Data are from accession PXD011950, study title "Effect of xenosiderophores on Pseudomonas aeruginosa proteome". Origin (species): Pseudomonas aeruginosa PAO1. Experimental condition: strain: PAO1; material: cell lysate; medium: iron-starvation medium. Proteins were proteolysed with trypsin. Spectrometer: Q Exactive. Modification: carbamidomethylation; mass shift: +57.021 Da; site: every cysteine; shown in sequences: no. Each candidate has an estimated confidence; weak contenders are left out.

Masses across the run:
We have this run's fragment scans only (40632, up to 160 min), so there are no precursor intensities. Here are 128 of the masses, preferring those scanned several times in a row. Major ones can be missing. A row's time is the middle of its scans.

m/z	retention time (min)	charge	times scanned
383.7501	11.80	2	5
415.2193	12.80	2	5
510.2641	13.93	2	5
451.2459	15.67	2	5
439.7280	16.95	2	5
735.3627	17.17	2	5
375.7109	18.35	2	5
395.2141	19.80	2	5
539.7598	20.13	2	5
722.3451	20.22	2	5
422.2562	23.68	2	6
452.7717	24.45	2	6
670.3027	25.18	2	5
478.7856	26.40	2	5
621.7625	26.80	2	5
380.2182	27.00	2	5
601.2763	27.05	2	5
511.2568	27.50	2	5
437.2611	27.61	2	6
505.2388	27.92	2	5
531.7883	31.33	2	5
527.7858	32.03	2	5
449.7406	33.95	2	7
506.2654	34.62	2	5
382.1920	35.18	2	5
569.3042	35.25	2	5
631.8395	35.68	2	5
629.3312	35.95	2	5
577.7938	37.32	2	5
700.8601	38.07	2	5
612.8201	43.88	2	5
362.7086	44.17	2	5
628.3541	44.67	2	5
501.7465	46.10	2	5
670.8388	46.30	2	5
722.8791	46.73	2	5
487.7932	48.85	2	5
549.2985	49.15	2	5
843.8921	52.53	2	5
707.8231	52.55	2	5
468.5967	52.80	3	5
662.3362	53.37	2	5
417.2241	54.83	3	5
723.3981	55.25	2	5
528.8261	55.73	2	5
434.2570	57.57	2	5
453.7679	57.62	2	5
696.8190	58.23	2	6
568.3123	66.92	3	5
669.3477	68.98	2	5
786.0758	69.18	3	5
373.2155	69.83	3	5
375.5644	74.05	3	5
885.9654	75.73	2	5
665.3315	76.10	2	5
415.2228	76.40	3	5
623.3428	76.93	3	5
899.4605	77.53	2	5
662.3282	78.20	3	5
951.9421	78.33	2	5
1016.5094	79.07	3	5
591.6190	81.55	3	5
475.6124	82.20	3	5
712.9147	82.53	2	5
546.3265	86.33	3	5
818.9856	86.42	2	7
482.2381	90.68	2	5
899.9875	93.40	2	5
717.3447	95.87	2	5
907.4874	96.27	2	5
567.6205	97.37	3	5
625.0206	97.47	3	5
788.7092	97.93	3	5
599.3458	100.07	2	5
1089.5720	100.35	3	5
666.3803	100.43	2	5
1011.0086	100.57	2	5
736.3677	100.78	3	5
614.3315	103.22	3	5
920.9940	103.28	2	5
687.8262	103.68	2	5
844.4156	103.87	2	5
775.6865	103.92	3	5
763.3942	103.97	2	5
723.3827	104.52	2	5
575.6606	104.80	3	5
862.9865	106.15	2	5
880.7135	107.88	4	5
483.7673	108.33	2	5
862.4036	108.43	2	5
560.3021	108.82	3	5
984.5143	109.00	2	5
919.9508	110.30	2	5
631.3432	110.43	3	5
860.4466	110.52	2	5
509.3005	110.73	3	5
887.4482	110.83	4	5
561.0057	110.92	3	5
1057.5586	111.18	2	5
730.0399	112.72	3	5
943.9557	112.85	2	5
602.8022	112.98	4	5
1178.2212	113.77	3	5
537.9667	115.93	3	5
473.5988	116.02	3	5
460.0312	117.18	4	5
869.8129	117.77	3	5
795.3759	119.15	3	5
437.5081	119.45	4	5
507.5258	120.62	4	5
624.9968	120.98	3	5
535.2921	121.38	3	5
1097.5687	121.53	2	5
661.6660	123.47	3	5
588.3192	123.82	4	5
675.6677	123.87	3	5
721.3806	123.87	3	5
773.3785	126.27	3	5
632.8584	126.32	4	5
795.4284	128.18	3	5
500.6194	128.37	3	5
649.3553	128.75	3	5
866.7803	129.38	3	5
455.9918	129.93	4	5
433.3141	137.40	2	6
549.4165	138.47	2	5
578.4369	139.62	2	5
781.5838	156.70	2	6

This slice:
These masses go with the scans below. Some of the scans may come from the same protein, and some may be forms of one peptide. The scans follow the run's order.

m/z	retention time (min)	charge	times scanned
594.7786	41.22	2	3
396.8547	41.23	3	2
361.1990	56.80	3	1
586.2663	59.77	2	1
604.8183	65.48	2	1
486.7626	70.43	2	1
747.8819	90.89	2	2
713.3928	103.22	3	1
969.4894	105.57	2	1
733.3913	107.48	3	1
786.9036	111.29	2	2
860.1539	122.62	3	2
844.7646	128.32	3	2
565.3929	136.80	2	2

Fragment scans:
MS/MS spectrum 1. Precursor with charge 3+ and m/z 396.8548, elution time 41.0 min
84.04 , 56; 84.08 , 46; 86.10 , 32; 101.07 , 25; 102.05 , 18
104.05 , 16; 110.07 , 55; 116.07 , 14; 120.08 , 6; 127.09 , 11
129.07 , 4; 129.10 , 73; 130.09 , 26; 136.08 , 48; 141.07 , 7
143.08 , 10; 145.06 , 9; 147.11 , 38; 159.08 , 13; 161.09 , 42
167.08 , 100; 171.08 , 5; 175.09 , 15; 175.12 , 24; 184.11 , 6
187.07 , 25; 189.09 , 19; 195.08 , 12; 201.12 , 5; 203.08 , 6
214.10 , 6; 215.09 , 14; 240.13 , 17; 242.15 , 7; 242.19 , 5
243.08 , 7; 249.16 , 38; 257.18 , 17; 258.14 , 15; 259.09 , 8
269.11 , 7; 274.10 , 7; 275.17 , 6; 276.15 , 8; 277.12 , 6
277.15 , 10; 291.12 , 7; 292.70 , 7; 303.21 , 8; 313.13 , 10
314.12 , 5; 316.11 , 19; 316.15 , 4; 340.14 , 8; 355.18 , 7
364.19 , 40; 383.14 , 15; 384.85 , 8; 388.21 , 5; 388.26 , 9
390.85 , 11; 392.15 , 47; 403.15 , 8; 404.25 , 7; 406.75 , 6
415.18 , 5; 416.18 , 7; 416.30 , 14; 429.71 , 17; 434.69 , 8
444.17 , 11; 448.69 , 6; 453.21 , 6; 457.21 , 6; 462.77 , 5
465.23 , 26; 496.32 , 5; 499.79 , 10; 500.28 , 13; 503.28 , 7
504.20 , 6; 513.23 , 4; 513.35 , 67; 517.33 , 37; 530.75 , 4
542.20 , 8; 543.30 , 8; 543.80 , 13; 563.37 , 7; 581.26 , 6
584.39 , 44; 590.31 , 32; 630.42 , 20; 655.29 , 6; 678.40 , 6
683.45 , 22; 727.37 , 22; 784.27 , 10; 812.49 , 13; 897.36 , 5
Potential peptides:
1. QMAMHSDLQK (confident)
From: Glyceraldehyde-3-phosphate dehydrogenase-like protein (gap2, Q02PG5)
Interpreted peaks:
84.04  imm(Q-NH3)
84.08  imm(K-NH3)
86.10  imm(L/I)
101.07  a1
104.05  imm(M)
110.07  imm(H)
129.10  y1-H2O
130.09  y1-NH3
147.11  y1
243.08  b2-NH3
258.14  y2-NH3
275.17  y2
291.12  b5-H2O^2
313.13  b3-H2O
314.12  b3-NH3
316.15  int. SDL
340.14  int. AMH
355.18  y6-H2O^2
364.19  y6^2
388.26  y3
390.85  p-H2O^3
392.15  b7-H2O^2
429.71  y7^2
444.17  b4-H2O
448.69  b8-H2O^2
453.21  int. HSDL
465.23  y8^2
503.28  y4
530.75  y9^2
590.31  y5
727.37  y6
784.27  b7-NH3
897.36  b8-NH3
Further peaks fit a co-eluting peptide: TSGEEVAPLKR, charge 3, m/z 396.22; its peaks: y1 175.12, b2 189.09, y2 303.21, y3 416.30, b5 504.20, y4 513.35, y5 584.39, y6 683.45

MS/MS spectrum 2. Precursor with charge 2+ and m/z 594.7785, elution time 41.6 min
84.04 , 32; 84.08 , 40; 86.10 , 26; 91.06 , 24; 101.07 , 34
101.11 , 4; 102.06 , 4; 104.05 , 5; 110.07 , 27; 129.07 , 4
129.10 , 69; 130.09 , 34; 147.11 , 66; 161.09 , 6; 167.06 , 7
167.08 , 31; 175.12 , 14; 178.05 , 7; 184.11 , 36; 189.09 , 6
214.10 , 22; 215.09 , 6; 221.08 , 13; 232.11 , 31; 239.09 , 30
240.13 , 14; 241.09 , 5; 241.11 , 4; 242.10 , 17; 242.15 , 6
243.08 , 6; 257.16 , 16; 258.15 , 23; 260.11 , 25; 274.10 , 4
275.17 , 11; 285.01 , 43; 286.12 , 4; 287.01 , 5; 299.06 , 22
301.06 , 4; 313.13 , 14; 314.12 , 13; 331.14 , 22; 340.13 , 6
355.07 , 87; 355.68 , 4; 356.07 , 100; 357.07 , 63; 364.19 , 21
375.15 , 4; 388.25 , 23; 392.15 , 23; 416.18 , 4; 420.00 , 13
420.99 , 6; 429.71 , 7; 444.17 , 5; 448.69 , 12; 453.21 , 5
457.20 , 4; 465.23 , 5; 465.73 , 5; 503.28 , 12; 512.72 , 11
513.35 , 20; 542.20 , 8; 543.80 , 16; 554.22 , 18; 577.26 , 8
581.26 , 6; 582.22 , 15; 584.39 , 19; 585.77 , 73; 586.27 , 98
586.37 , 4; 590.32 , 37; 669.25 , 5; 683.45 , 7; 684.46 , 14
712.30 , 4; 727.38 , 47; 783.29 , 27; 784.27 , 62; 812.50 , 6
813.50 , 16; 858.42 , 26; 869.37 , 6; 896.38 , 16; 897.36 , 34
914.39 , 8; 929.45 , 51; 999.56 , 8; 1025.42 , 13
Same neutral mass as scan 1, at another charge. The peaks in common include that scan's y2, y3, y4, y5, y6, y6^2, y7^2 and y8^2.
Potential peptides:
1. QMAMHSDLQK (confident)
From: Glyceraldehyde-3-phosphate dehydrogenase-like protein (gap2, Q02PG5)
Interpreted peaks:
84.04  imm(Q-NH3)
84.08  imm(K-NH3)
86.10  imm(L/I)
101.07  a1
101.11  imm(K)
104.05  imm(M)
110.07  imm(H)
129.10  y1-H2O
130.09  y1-NH3
147.11  y1
232.11  a2
242.10  b2-H2O
242.15  int. LQ
243.08  b2-NH3
257.16  y2-H2O
258.15  y2-NH3
260.11  b2
275.17  y2
313.13  b3-H2O
314.12  b3-NH3
331.14  b3
340.13  int. HSD
355.68  y6-NH3^2
364.19  y6^2
388.25  y3
392.15  b7-H2O^2
429.71  y7^2
444.17  b4-H2O
448.69  b8-H2O^2
453.21  int. HSDL
465.23  y8^2
465.73  y8^2 isotope
503.28  y4
512.72  b9-H2O^2
582.22  b5-NH3
585.77  p-H2O^2
586.27  p-NH3^2
590.32  y5
669.25  b6-NH3
727.38  y6
783.29  b7-H2O
784.27  b7-NH3
858.42  y7
896.38  b8-H2O
897.36  b8-NH3
914.39  b8
929.45  y8
1025.42  b9-NH3
Further peaks fit a co-eluting peptide: TSGEEVAPLKR, charge 2, m/z 593.83; its peaks: y1 175.12, b2 189.09, b4 375.15, y4 513.35, y5 584.39, y6 683.45, y7 812.50

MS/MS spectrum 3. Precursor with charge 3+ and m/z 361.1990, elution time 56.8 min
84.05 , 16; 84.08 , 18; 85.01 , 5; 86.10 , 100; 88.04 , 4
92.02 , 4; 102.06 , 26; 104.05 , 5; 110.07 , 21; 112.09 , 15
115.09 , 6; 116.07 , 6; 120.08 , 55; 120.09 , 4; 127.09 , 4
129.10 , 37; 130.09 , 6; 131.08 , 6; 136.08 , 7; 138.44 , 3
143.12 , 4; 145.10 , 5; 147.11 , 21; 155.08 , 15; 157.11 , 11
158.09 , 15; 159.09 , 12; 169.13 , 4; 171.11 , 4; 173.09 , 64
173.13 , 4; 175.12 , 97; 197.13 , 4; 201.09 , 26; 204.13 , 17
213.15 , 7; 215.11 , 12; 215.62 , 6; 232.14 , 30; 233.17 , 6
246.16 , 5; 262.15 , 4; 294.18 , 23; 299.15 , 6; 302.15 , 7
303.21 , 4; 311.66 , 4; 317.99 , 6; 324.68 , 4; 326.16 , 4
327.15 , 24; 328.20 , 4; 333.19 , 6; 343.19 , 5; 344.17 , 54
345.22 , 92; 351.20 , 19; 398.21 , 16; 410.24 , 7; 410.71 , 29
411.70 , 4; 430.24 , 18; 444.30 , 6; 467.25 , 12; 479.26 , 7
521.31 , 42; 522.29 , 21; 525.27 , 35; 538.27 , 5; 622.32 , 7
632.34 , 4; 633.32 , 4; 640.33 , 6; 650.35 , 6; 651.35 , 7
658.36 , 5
Potential peptides:
1. TALHDLPGTR selected as M+1 (confident)
From: Probable amidase (PA0704, Q9I5M2)
Interpreted peaks:
86.10  imm(L/I)
88.04  imm(D)
110.07  imm(H)
112.09  imm(R-NH3)
145.10  a2
155.08  b2-H2O
157.11  y1-H2O
158.09  y1-NH3
173.09  b2
175.12  y1
215.62  y4^2
333.19  y3
398.21  y7^2
430.24  y4
479.26  int. LHDL
538.27  b5
651.35  b6
658.36  y6

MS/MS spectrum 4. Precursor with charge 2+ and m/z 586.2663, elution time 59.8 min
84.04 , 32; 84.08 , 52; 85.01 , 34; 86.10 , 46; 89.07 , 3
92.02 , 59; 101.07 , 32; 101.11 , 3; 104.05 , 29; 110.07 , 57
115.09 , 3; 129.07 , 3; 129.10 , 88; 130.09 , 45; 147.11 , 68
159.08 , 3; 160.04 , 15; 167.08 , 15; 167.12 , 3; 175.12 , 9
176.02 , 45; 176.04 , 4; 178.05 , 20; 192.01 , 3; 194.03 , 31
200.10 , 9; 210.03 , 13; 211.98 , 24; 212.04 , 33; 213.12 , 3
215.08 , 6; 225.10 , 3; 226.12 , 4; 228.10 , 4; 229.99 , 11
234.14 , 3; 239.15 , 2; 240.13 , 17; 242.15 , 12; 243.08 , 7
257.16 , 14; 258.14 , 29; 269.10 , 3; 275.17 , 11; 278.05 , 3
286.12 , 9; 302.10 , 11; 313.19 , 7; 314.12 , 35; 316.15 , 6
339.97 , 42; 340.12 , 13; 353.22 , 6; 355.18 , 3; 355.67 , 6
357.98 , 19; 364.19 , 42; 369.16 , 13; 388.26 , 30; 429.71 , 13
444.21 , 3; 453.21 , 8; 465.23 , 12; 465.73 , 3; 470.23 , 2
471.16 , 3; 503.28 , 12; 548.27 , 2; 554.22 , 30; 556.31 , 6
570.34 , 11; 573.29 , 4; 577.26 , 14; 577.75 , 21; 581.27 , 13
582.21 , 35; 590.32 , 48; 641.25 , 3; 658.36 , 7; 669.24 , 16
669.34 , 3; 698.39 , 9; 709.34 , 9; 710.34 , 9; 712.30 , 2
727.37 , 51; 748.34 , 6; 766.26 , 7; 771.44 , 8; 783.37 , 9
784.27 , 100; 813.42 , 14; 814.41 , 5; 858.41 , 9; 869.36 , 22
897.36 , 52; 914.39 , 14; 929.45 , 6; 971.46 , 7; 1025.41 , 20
Against scan 2, the neutral mass is about 17.02 Da lighter. Shared peaks include scan 2's y4, y5, y6, y6^2, y7, y7^2, y8 and y8^2. Shifted by that mass: scan 2's b2 to 243.08, b3 to 314.12, b8 to 897.36.
Potential peptides:
1. [Gln->pyro-Glu]-QMAMHSDLQK (confident)
From: Glyceraldehyde-3-phosphate dehydrogenase-like protein (gap2, Q02PG5)
Interpreted peaks:
84.04  a1
84.08  imm(K-NH3)
86.10  imm(L/I)
101.07  imm(Q)
101.11  imm(K)
104.05  imm(M)
110.07  imm(H)
129.10  y1-H2O
130.09  y1-NH3
147.11  y1
215.08  a2
225.10  int. HS
242.15  int. LQ
243.08  b2
257.16  y2-H2O
258.14  y2-NH3
269.10  int. MH
275.17  y2
286.12  a3
314.12  b3
316.15  int. SDL
340.12  int. HSD
355.18  y6-H2O^2
355.67  y6-NH3^2
364.19  y6^2
388.26  y3
429.71  y7^2
444.21  int. SDLQ
453.21  int. HSDL
465.23  y8^2
471.16  int. MHSD
503.28  y4
554.22  a5
573.29  y5-NH3
577.26  p-H2O^2
577.75  p-NH3^2
582.21  b5
590.32  y5
641.25  a6
669.24  b6
710.34  y6-NH3
727.37  y6
766.26  b7-H2O
784.27  b7
858.41  y7
869.36  a8
897.36  b8
929.45  y8
1025.41  b9

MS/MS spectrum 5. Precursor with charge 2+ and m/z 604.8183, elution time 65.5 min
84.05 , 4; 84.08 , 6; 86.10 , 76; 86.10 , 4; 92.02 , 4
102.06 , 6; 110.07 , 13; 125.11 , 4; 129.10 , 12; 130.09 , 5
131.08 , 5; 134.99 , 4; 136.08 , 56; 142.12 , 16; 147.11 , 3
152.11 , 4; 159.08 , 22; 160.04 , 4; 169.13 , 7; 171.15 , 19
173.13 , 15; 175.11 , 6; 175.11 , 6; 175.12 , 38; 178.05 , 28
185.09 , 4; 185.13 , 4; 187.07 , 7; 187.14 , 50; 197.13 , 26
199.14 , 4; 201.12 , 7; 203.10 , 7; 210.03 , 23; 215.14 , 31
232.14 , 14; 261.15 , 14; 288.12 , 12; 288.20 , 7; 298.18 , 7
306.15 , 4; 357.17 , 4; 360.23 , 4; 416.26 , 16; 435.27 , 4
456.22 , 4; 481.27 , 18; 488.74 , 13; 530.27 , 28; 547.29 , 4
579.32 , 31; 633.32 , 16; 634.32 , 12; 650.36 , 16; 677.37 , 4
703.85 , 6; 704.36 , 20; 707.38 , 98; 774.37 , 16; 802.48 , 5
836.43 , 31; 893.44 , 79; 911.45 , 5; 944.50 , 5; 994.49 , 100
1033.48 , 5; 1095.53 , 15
Potential peptides:
1. LTTGEGAYQLR (confident)
From: DUF5629 domain-containing protein (PA3793, Q9HXK4)
Interpreted peaks:
84.05  imm(E-H2O)
86.10  imm(L/I)
102.06  imm(E)
131.08  int. TG-CO
136.08  imm(Y)
159.08  int. TG
175.11  int. TT-CO
175.12  y1
185.09  int. TT-H2O
187.07  int. GE
187.14  a2
197.13  b2-H2O
203.10  int. TT
215.14  b2
288.12  int. TGE
288.20  y2
298.18  b3-H2O
416.26  y3
488.74  y9-H2O^2
579.32  y4
650.36  y5
707.38  y6
836.43  y7
893.44  y8
994.49  y9

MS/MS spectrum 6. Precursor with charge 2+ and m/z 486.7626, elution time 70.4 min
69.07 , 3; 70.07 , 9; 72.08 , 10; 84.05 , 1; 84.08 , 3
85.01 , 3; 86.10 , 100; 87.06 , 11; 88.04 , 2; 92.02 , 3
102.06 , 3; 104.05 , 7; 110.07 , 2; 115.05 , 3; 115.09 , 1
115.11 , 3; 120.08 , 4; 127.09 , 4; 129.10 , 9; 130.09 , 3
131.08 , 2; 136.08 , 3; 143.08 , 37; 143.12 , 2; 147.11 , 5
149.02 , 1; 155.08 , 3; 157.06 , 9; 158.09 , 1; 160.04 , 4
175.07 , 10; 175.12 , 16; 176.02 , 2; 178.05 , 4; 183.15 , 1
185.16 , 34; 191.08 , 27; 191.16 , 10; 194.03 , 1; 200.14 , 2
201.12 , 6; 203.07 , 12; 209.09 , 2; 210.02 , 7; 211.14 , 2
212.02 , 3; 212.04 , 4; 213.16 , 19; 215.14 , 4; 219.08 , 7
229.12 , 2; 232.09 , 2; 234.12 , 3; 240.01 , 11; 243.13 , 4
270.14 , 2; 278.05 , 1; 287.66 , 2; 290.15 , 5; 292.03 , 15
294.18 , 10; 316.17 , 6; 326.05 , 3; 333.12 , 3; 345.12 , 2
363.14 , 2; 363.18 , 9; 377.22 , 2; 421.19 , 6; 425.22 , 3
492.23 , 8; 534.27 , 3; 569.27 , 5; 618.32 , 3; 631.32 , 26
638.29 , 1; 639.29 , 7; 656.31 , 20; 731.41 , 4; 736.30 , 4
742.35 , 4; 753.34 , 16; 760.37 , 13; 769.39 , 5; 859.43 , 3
Potential peptides:
1. IVEPLMDR (confident)
From: Probable amidase (PA0704, Q9I5M2)
Interpreted peaks:
70.07  imm(P)
72.08  imm(V)
84.05  imm(E-H2O)
86.10  imm(L/I)
88.04  imm(D)
102.06  imm(E)
104.05  imm(M)
158.09  y1-NH3
175.12  y1
183.15  int. PL-CO
185.16  a2
201.12  int. VE-CO
211.14  int. PL
213.16  b2
229.12  int. VE
290.15  y2
316.17  y5^2
421.19  y3
534.27  y4
631.32  y5
742.35  y6-H2O
760.37  y6
859.43  y7
Further peaks fit a co-eluting peptide: SDISGSMFK, charge 2, m/z 486.23; its peaks: y1 147.11, b2 203.07, y2 294.18, y3 425.22, y5 569.27, y6 656.31, y7 769.39

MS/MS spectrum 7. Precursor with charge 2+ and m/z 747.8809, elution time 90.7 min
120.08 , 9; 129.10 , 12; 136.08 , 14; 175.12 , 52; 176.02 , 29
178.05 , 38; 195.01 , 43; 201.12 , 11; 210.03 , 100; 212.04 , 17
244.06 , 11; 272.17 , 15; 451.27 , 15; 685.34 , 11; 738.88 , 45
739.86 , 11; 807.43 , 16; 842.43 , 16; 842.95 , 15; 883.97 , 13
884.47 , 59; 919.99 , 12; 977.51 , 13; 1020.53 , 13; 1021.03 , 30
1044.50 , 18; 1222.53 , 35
Potential peptides:
1. ATTREEINEYLR (probable)
From: Glyceraldehyde-3-phosphate dehydrogenase-like protein (gap2, Q02PG5)
Interpreted peaks:
136.08  imm(Y)
175.12  y1
451.27  y3
738.88  p-H2O^2
807.43  y6
1044.50  b9

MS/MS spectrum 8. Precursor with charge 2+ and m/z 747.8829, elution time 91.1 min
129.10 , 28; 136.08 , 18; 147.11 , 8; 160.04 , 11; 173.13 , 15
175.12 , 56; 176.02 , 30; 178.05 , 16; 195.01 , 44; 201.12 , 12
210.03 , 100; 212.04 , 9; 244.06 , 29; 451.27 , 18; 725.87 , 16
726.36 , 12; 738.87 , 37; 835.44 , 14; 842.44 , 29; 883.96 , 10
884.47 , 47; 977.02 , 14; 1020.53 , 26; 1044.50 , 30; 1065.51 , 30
The same precursor as scan 7 and at about the same time. The peaks in common include scan 7's b9, y1 and y3.
Potential peptides:
1. ATTREEINEYLR (probable)
From: Glyceraldehyde-3-phosphate dehydrogenase-like protein (gap2, Q02PG5)
Interpreted peaks:
136.08  imm(Y)
175.12  y1
451.27  y3
738.87  p-H2O^2
1044.50  b9
1065.51  y8

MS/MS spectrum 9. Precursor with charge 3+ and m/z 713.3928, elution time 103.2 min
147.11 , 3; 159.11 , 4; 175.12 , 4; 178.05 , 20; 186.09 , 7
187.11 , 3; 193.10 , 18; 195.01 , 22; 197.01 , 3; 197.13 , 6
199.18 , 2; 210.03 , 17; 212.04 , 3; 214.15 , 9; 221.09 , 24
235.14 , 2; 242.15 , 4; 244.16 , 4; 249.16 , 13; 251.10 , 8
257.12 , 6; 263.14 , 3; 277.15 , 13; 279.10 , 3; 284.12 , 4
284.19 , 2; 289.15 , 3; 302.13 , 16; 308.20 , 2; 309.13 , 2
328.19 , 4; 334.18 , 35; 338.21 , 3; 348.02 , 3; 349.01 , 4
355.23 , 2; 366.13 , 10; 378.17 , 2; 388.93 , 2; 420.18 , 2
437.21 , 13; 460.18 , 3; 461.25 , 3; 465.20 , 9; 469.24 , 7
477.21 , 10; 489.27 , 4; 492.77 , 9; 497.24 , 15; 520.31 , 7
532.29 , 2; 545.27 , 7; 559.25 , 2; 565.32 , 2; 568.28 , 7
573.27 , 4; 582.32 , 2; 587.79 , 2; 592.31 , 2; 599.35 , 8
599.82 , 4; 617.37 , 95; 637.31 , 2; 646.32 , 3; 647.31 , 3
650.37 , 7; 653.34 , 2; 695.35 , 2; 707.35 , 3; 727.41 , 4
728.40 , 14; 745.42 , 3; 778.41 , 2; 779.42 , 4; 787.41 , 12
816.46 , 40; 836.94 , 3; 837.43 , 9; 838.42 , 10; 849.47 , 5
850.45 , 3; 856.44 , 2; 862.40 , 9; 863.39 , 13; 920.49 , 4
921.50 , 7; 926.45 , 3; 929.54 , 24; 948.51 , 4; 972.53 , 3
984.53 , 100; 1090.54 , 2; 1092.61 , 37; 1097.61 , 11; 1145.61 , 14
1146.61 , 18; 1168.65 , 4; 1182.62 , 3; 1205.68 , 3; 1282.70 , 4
Potential peptides: unassigned
A peptide near this m/z would explain some peaks: VSDYVGYANAIPGARPLMDK, charge 3, m/z 713.03; its peaks: y1 147.11, b2 187.11, b3 302.13, b4 465.20, y9 984.53, y10 1097.61, y11 1168.65, y12 1282.70

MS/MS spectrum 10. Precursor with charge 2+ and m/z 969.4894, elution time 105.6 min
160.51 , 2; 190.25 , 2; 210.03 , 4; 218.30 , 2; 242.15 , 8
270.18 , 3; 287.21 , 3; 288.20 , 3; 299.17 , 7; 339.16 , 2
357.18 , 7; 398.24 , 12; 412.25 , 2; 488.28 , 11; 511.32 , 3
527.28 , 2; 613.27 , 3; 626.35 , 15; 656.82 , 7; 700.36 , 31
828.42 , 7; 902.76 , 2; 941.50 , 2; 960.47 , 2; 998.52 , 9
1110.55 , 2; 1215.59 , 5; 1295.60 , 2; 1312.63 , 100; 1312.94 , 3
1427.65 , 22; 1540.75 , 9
Potential peptides:
1. VGLQLDPGCGLQPDAEIR (confident)
From: Probable amidase (PA0704, Q9I5M2)
Interpreted peaks:
242.15  int. LQ
270.18  b3
288.20  y2
299.17  int. GLQ
357.18  int. QLD
398.24  b4
412.25  int. GLQL
488.28  y4
511.32  b5
613.27  int. PGCGLQ
626.35  b6
656.82  y12^2
700.36  y6
828.42  y7
941.50  y8
960.47  p-H2O^2
998.52  y9
1110.55  b11
1215.59  y11
1295.60  y12-NH3
1312.63  y12
1427.65  y13
1540.75  y14

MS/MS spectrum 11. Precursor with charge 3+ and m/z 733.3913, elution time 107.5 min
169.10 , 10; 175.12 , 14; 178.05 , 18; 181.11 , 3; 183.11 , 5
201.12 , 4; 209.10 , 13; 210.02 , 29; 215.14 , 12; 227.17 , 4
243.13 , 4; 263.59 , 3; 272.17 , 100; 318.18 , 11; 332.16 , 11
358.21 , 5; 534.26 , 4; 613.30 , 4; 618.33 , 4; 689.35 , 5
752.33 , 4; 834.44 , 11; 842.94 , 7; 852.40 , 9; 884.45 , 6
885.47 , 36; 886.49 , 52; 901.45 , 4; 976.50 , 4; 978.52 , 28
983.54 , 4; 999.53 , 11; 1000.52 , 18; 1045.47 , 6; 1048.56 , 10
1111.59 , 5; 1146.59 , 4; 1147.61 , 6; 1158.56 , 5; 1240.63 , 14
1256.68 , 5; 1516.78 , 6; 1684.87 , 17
Potential peptides: unknown

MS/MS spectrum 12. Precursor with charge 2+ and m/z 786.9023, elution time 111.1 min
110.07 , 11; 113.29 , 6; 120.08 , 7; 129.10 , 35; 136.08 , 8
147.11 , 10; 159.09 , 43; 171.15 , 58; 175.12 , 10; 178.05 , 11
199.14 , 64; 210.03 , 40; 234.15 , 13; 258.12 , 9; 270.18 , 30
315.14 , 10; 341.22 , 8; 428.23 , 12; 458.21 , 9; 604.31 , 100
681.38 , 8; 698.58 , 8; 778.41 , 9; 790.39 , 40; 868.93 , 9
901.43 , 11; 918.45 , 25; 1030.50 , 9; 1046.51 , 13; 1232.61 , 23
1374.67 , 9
Potential peptides:
1. VVAAWQQWPCLSK (confident)
From: Uncharacterized protein (GUL26_27995, A0A0D6FD46)
Interpreted peaks:
129.10  y1-H2O
147.11  y1
159.09  imm(W)
171.15  a2
199.14  b2
234.15  y2
258.12  int. AW
270.18  b3
315.14  int. WQ
341.22  b4
428.23  int. VAAW
458.21  int. PCLS
604.31  y5
790.39  y6
901.43  y7-NH3
918.45  y7
1046.51  y8
1374.67  y11

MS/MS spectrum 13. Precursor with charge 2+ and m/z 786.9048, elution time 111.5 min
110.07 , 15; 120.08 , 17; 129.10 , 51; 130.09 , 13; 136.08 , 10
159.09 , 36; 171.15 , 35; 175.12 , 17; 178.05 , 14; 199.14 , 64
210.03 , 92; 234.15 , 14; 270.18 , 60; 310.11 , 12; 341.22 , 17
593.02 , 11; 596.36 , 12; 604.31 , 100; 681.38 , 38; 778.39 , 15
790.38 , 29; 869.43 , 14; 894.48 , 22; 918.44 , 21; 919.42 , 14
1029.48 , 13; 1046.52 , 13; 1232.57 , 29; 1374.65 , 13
The same precursor as scan 12 and at about the same time. The peaks in common include scan 12's b3, b4, y2, y5, y6, y7, y8 and y11.
Potential peptides:
1. VVAAWQQWPCLSK (confident)
From: Uncharacterized protein (GUL26_27995, A0A0D6FD46)
Interpreted peaks:
129.10  y1-H2O
130.09  y1-NH3
159.09  imm(W)
171.15  a2
199.14  b2
234.15  y2
270.18  b3
341.22  b4
604.31  y5
778.39  p-NH3^2
790.38  y6
918.44  y7
1029.48  y8-NH3
1046.52  y8
1232.57  y9
1374.65  y11

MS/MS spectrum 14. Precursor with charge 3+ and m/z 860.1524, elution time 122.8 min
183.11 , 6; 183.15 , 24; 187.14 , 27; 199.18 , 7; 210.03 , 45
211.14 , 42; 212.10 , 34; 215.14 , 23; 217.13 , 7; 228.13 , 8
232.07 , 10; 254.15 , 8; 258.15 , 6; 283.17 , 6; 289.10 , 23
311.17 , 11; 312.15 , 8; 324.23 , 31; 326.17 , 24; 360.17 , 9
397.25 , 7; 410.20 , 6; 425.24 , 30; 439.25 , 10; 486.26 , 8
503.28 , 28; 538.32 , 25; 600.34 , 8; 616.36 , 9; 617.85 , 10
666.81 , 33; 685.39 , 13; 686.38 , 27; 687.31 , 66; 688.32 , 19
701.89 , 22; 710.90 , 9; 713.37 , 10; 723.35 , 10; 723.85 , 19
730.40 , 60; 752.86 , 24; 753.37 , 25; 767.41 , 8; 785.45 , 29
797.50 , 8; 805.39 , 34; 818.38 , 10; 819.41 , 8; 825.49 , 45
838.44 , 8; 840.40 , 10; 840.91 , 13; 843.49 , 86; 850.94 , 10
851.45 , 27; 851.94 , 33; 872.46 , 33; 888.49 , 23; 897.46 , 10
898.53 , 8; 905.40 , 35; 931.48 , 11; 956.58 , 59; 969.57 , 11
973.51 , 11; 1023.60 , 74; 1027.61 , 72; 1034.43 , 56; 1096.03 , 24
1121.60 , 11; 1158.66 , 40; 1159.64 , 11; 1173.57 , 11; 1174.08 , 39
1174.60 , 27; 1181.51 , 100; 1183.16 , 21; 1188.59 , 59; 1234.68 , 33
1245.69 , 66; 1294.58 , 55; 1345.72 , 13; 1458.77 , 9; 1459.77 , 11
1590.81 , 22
Potential peptides:
1. LTGNAIRVPTPNVSMAILNLNLEK (confident)
From: Glyceraldehyde-3-phosphate dehydrogenase-like protein (gap2, Q02PG5)
Interpreted peaks:
187.14  a2
215.14  b2
254.15  b3-H2O
258.15  y2-H2O
311.17  int. PNV
486.26  y4-NH3
503.28  y4
616.36  y5
617.85  b12^2
701.89  b14-H2O^2
710.90  b14^2
713.37  y6-NH3
730.40  y6
767.41  b15-H2O^2
797.50  a8
825.49  b8
843.49  y7
956.58  y8
1023.60  b10
1027.61  y9
1158.66  y10
1234.68  b12
1245.69  y11

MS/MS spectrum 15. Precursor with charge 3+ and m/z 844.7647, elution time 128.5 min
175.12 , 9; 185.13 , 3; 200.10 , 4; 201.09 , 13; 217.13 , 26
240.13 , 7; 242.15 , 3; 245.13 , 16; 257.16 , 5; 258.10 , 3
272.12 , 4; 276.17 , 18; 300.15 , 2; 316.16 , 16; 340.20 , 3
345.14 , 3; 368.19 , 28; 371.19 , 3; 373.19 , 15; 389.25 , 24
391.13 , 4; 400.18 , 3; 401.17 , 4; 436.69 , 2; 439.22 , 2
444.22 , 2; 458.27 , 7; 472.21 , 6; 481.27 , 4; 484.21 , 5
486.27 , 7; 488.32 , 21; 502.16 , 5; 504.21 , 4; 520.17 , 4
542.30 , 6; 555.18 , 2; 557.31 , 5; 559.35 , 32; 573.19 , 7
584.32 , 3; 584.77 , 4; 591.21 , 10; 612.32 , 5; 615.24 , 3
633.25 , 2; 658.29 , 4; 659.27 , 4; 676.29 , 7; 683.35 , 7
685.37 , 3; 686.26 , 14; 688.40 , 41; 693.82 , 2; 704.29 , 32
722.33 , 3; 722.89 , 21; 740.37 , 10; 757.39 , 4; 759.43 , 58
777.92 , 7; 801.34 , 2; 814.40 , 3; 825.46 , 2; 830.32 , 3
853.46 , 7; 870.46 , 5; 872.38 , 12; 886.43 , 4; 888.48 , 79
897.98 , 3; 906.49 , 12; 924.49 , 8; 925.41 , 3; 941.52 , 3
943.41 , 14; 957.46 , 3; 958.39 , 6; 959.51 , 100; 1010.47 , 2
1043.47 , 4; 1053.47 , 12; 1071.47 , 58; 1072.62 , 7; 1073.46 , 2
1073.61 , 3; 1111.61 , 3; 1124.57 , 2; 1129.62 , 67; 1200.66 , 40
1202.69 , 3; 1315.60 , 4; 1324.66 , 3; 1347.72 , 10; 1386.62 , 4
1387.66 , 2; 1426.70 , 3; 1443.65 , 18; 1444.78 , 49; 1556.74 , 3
Potential peptides: unassigned

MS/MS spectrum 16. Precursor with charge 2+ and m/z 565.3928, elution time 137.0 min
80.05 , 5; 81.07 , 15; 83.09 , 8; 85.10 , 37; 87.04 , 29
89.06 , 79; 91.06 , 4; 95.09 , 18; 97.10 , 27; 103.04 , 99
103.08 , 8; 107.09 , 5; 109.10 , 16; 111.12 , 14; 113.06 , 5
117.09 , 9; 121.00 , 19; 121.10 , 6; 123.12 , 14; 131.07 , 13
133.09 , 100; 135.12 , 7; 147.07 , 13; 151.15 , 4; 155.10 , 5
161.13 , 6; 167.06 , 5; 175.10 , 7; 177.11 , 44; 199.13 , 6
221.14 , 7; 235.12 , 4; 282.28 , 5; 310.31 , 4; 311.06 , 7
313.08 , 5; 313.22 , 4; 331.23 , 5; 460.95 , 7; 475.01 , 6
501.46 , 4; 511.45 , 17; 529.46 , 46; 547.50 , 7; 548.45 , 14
Potential peptides: no confident match

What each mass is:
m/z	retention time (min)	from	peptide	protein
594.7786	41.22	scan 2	QMAMHSDLQK	gap2
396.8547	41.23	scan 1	QMAMHSDLQK	gap2
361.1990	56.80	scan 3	TALHDLPGTR selected as M+1	Probable amidase (Q9I5M2)
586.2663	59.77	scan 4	[Gln->pyro-Glu]-QMAMHSDLQK	gap2
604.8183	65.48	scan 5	LTTGEGAYQLR	DUF5629 domain-containing protein (Q9HXK4)
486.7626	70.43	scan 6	IVEPLMDR	Probable amidase (Q9I5M2)
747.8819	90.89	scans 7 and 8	ATTREEINEYLR	gap2
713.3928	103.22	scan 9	no label	-
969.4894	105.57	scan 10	VGLQLDPGCGLQPDAEIR	Probable amidase (Q9I5M2)
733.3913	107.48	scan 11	no label	-
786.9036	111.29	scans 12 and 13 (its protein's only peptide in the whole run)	VVAAWQQWPCLSK	Uncharacterized protein (A0A0D6FD46) (rests on one peptide)
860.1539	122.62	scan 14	LTGNAIRVPTPNVSMAILNLNLEK	gap2
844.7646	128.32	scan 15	no label	-
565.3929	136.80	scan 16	no label	-

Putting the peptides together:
- Scans 1, 2, 4, 7, 8 and 14: 3 peptides of Glyceraldehyde-3-phosphate dehydrogenase-like protein (gap2, Q02PG5). These scans cover residues 347-392 of its 461 residues.
- Scans 3, 6 and 10: 3 peptides of Probable amidase (PA0704, Q9I5M2). These scans cover residues 2-11, 257-274 and 293-300 of its 464 residues.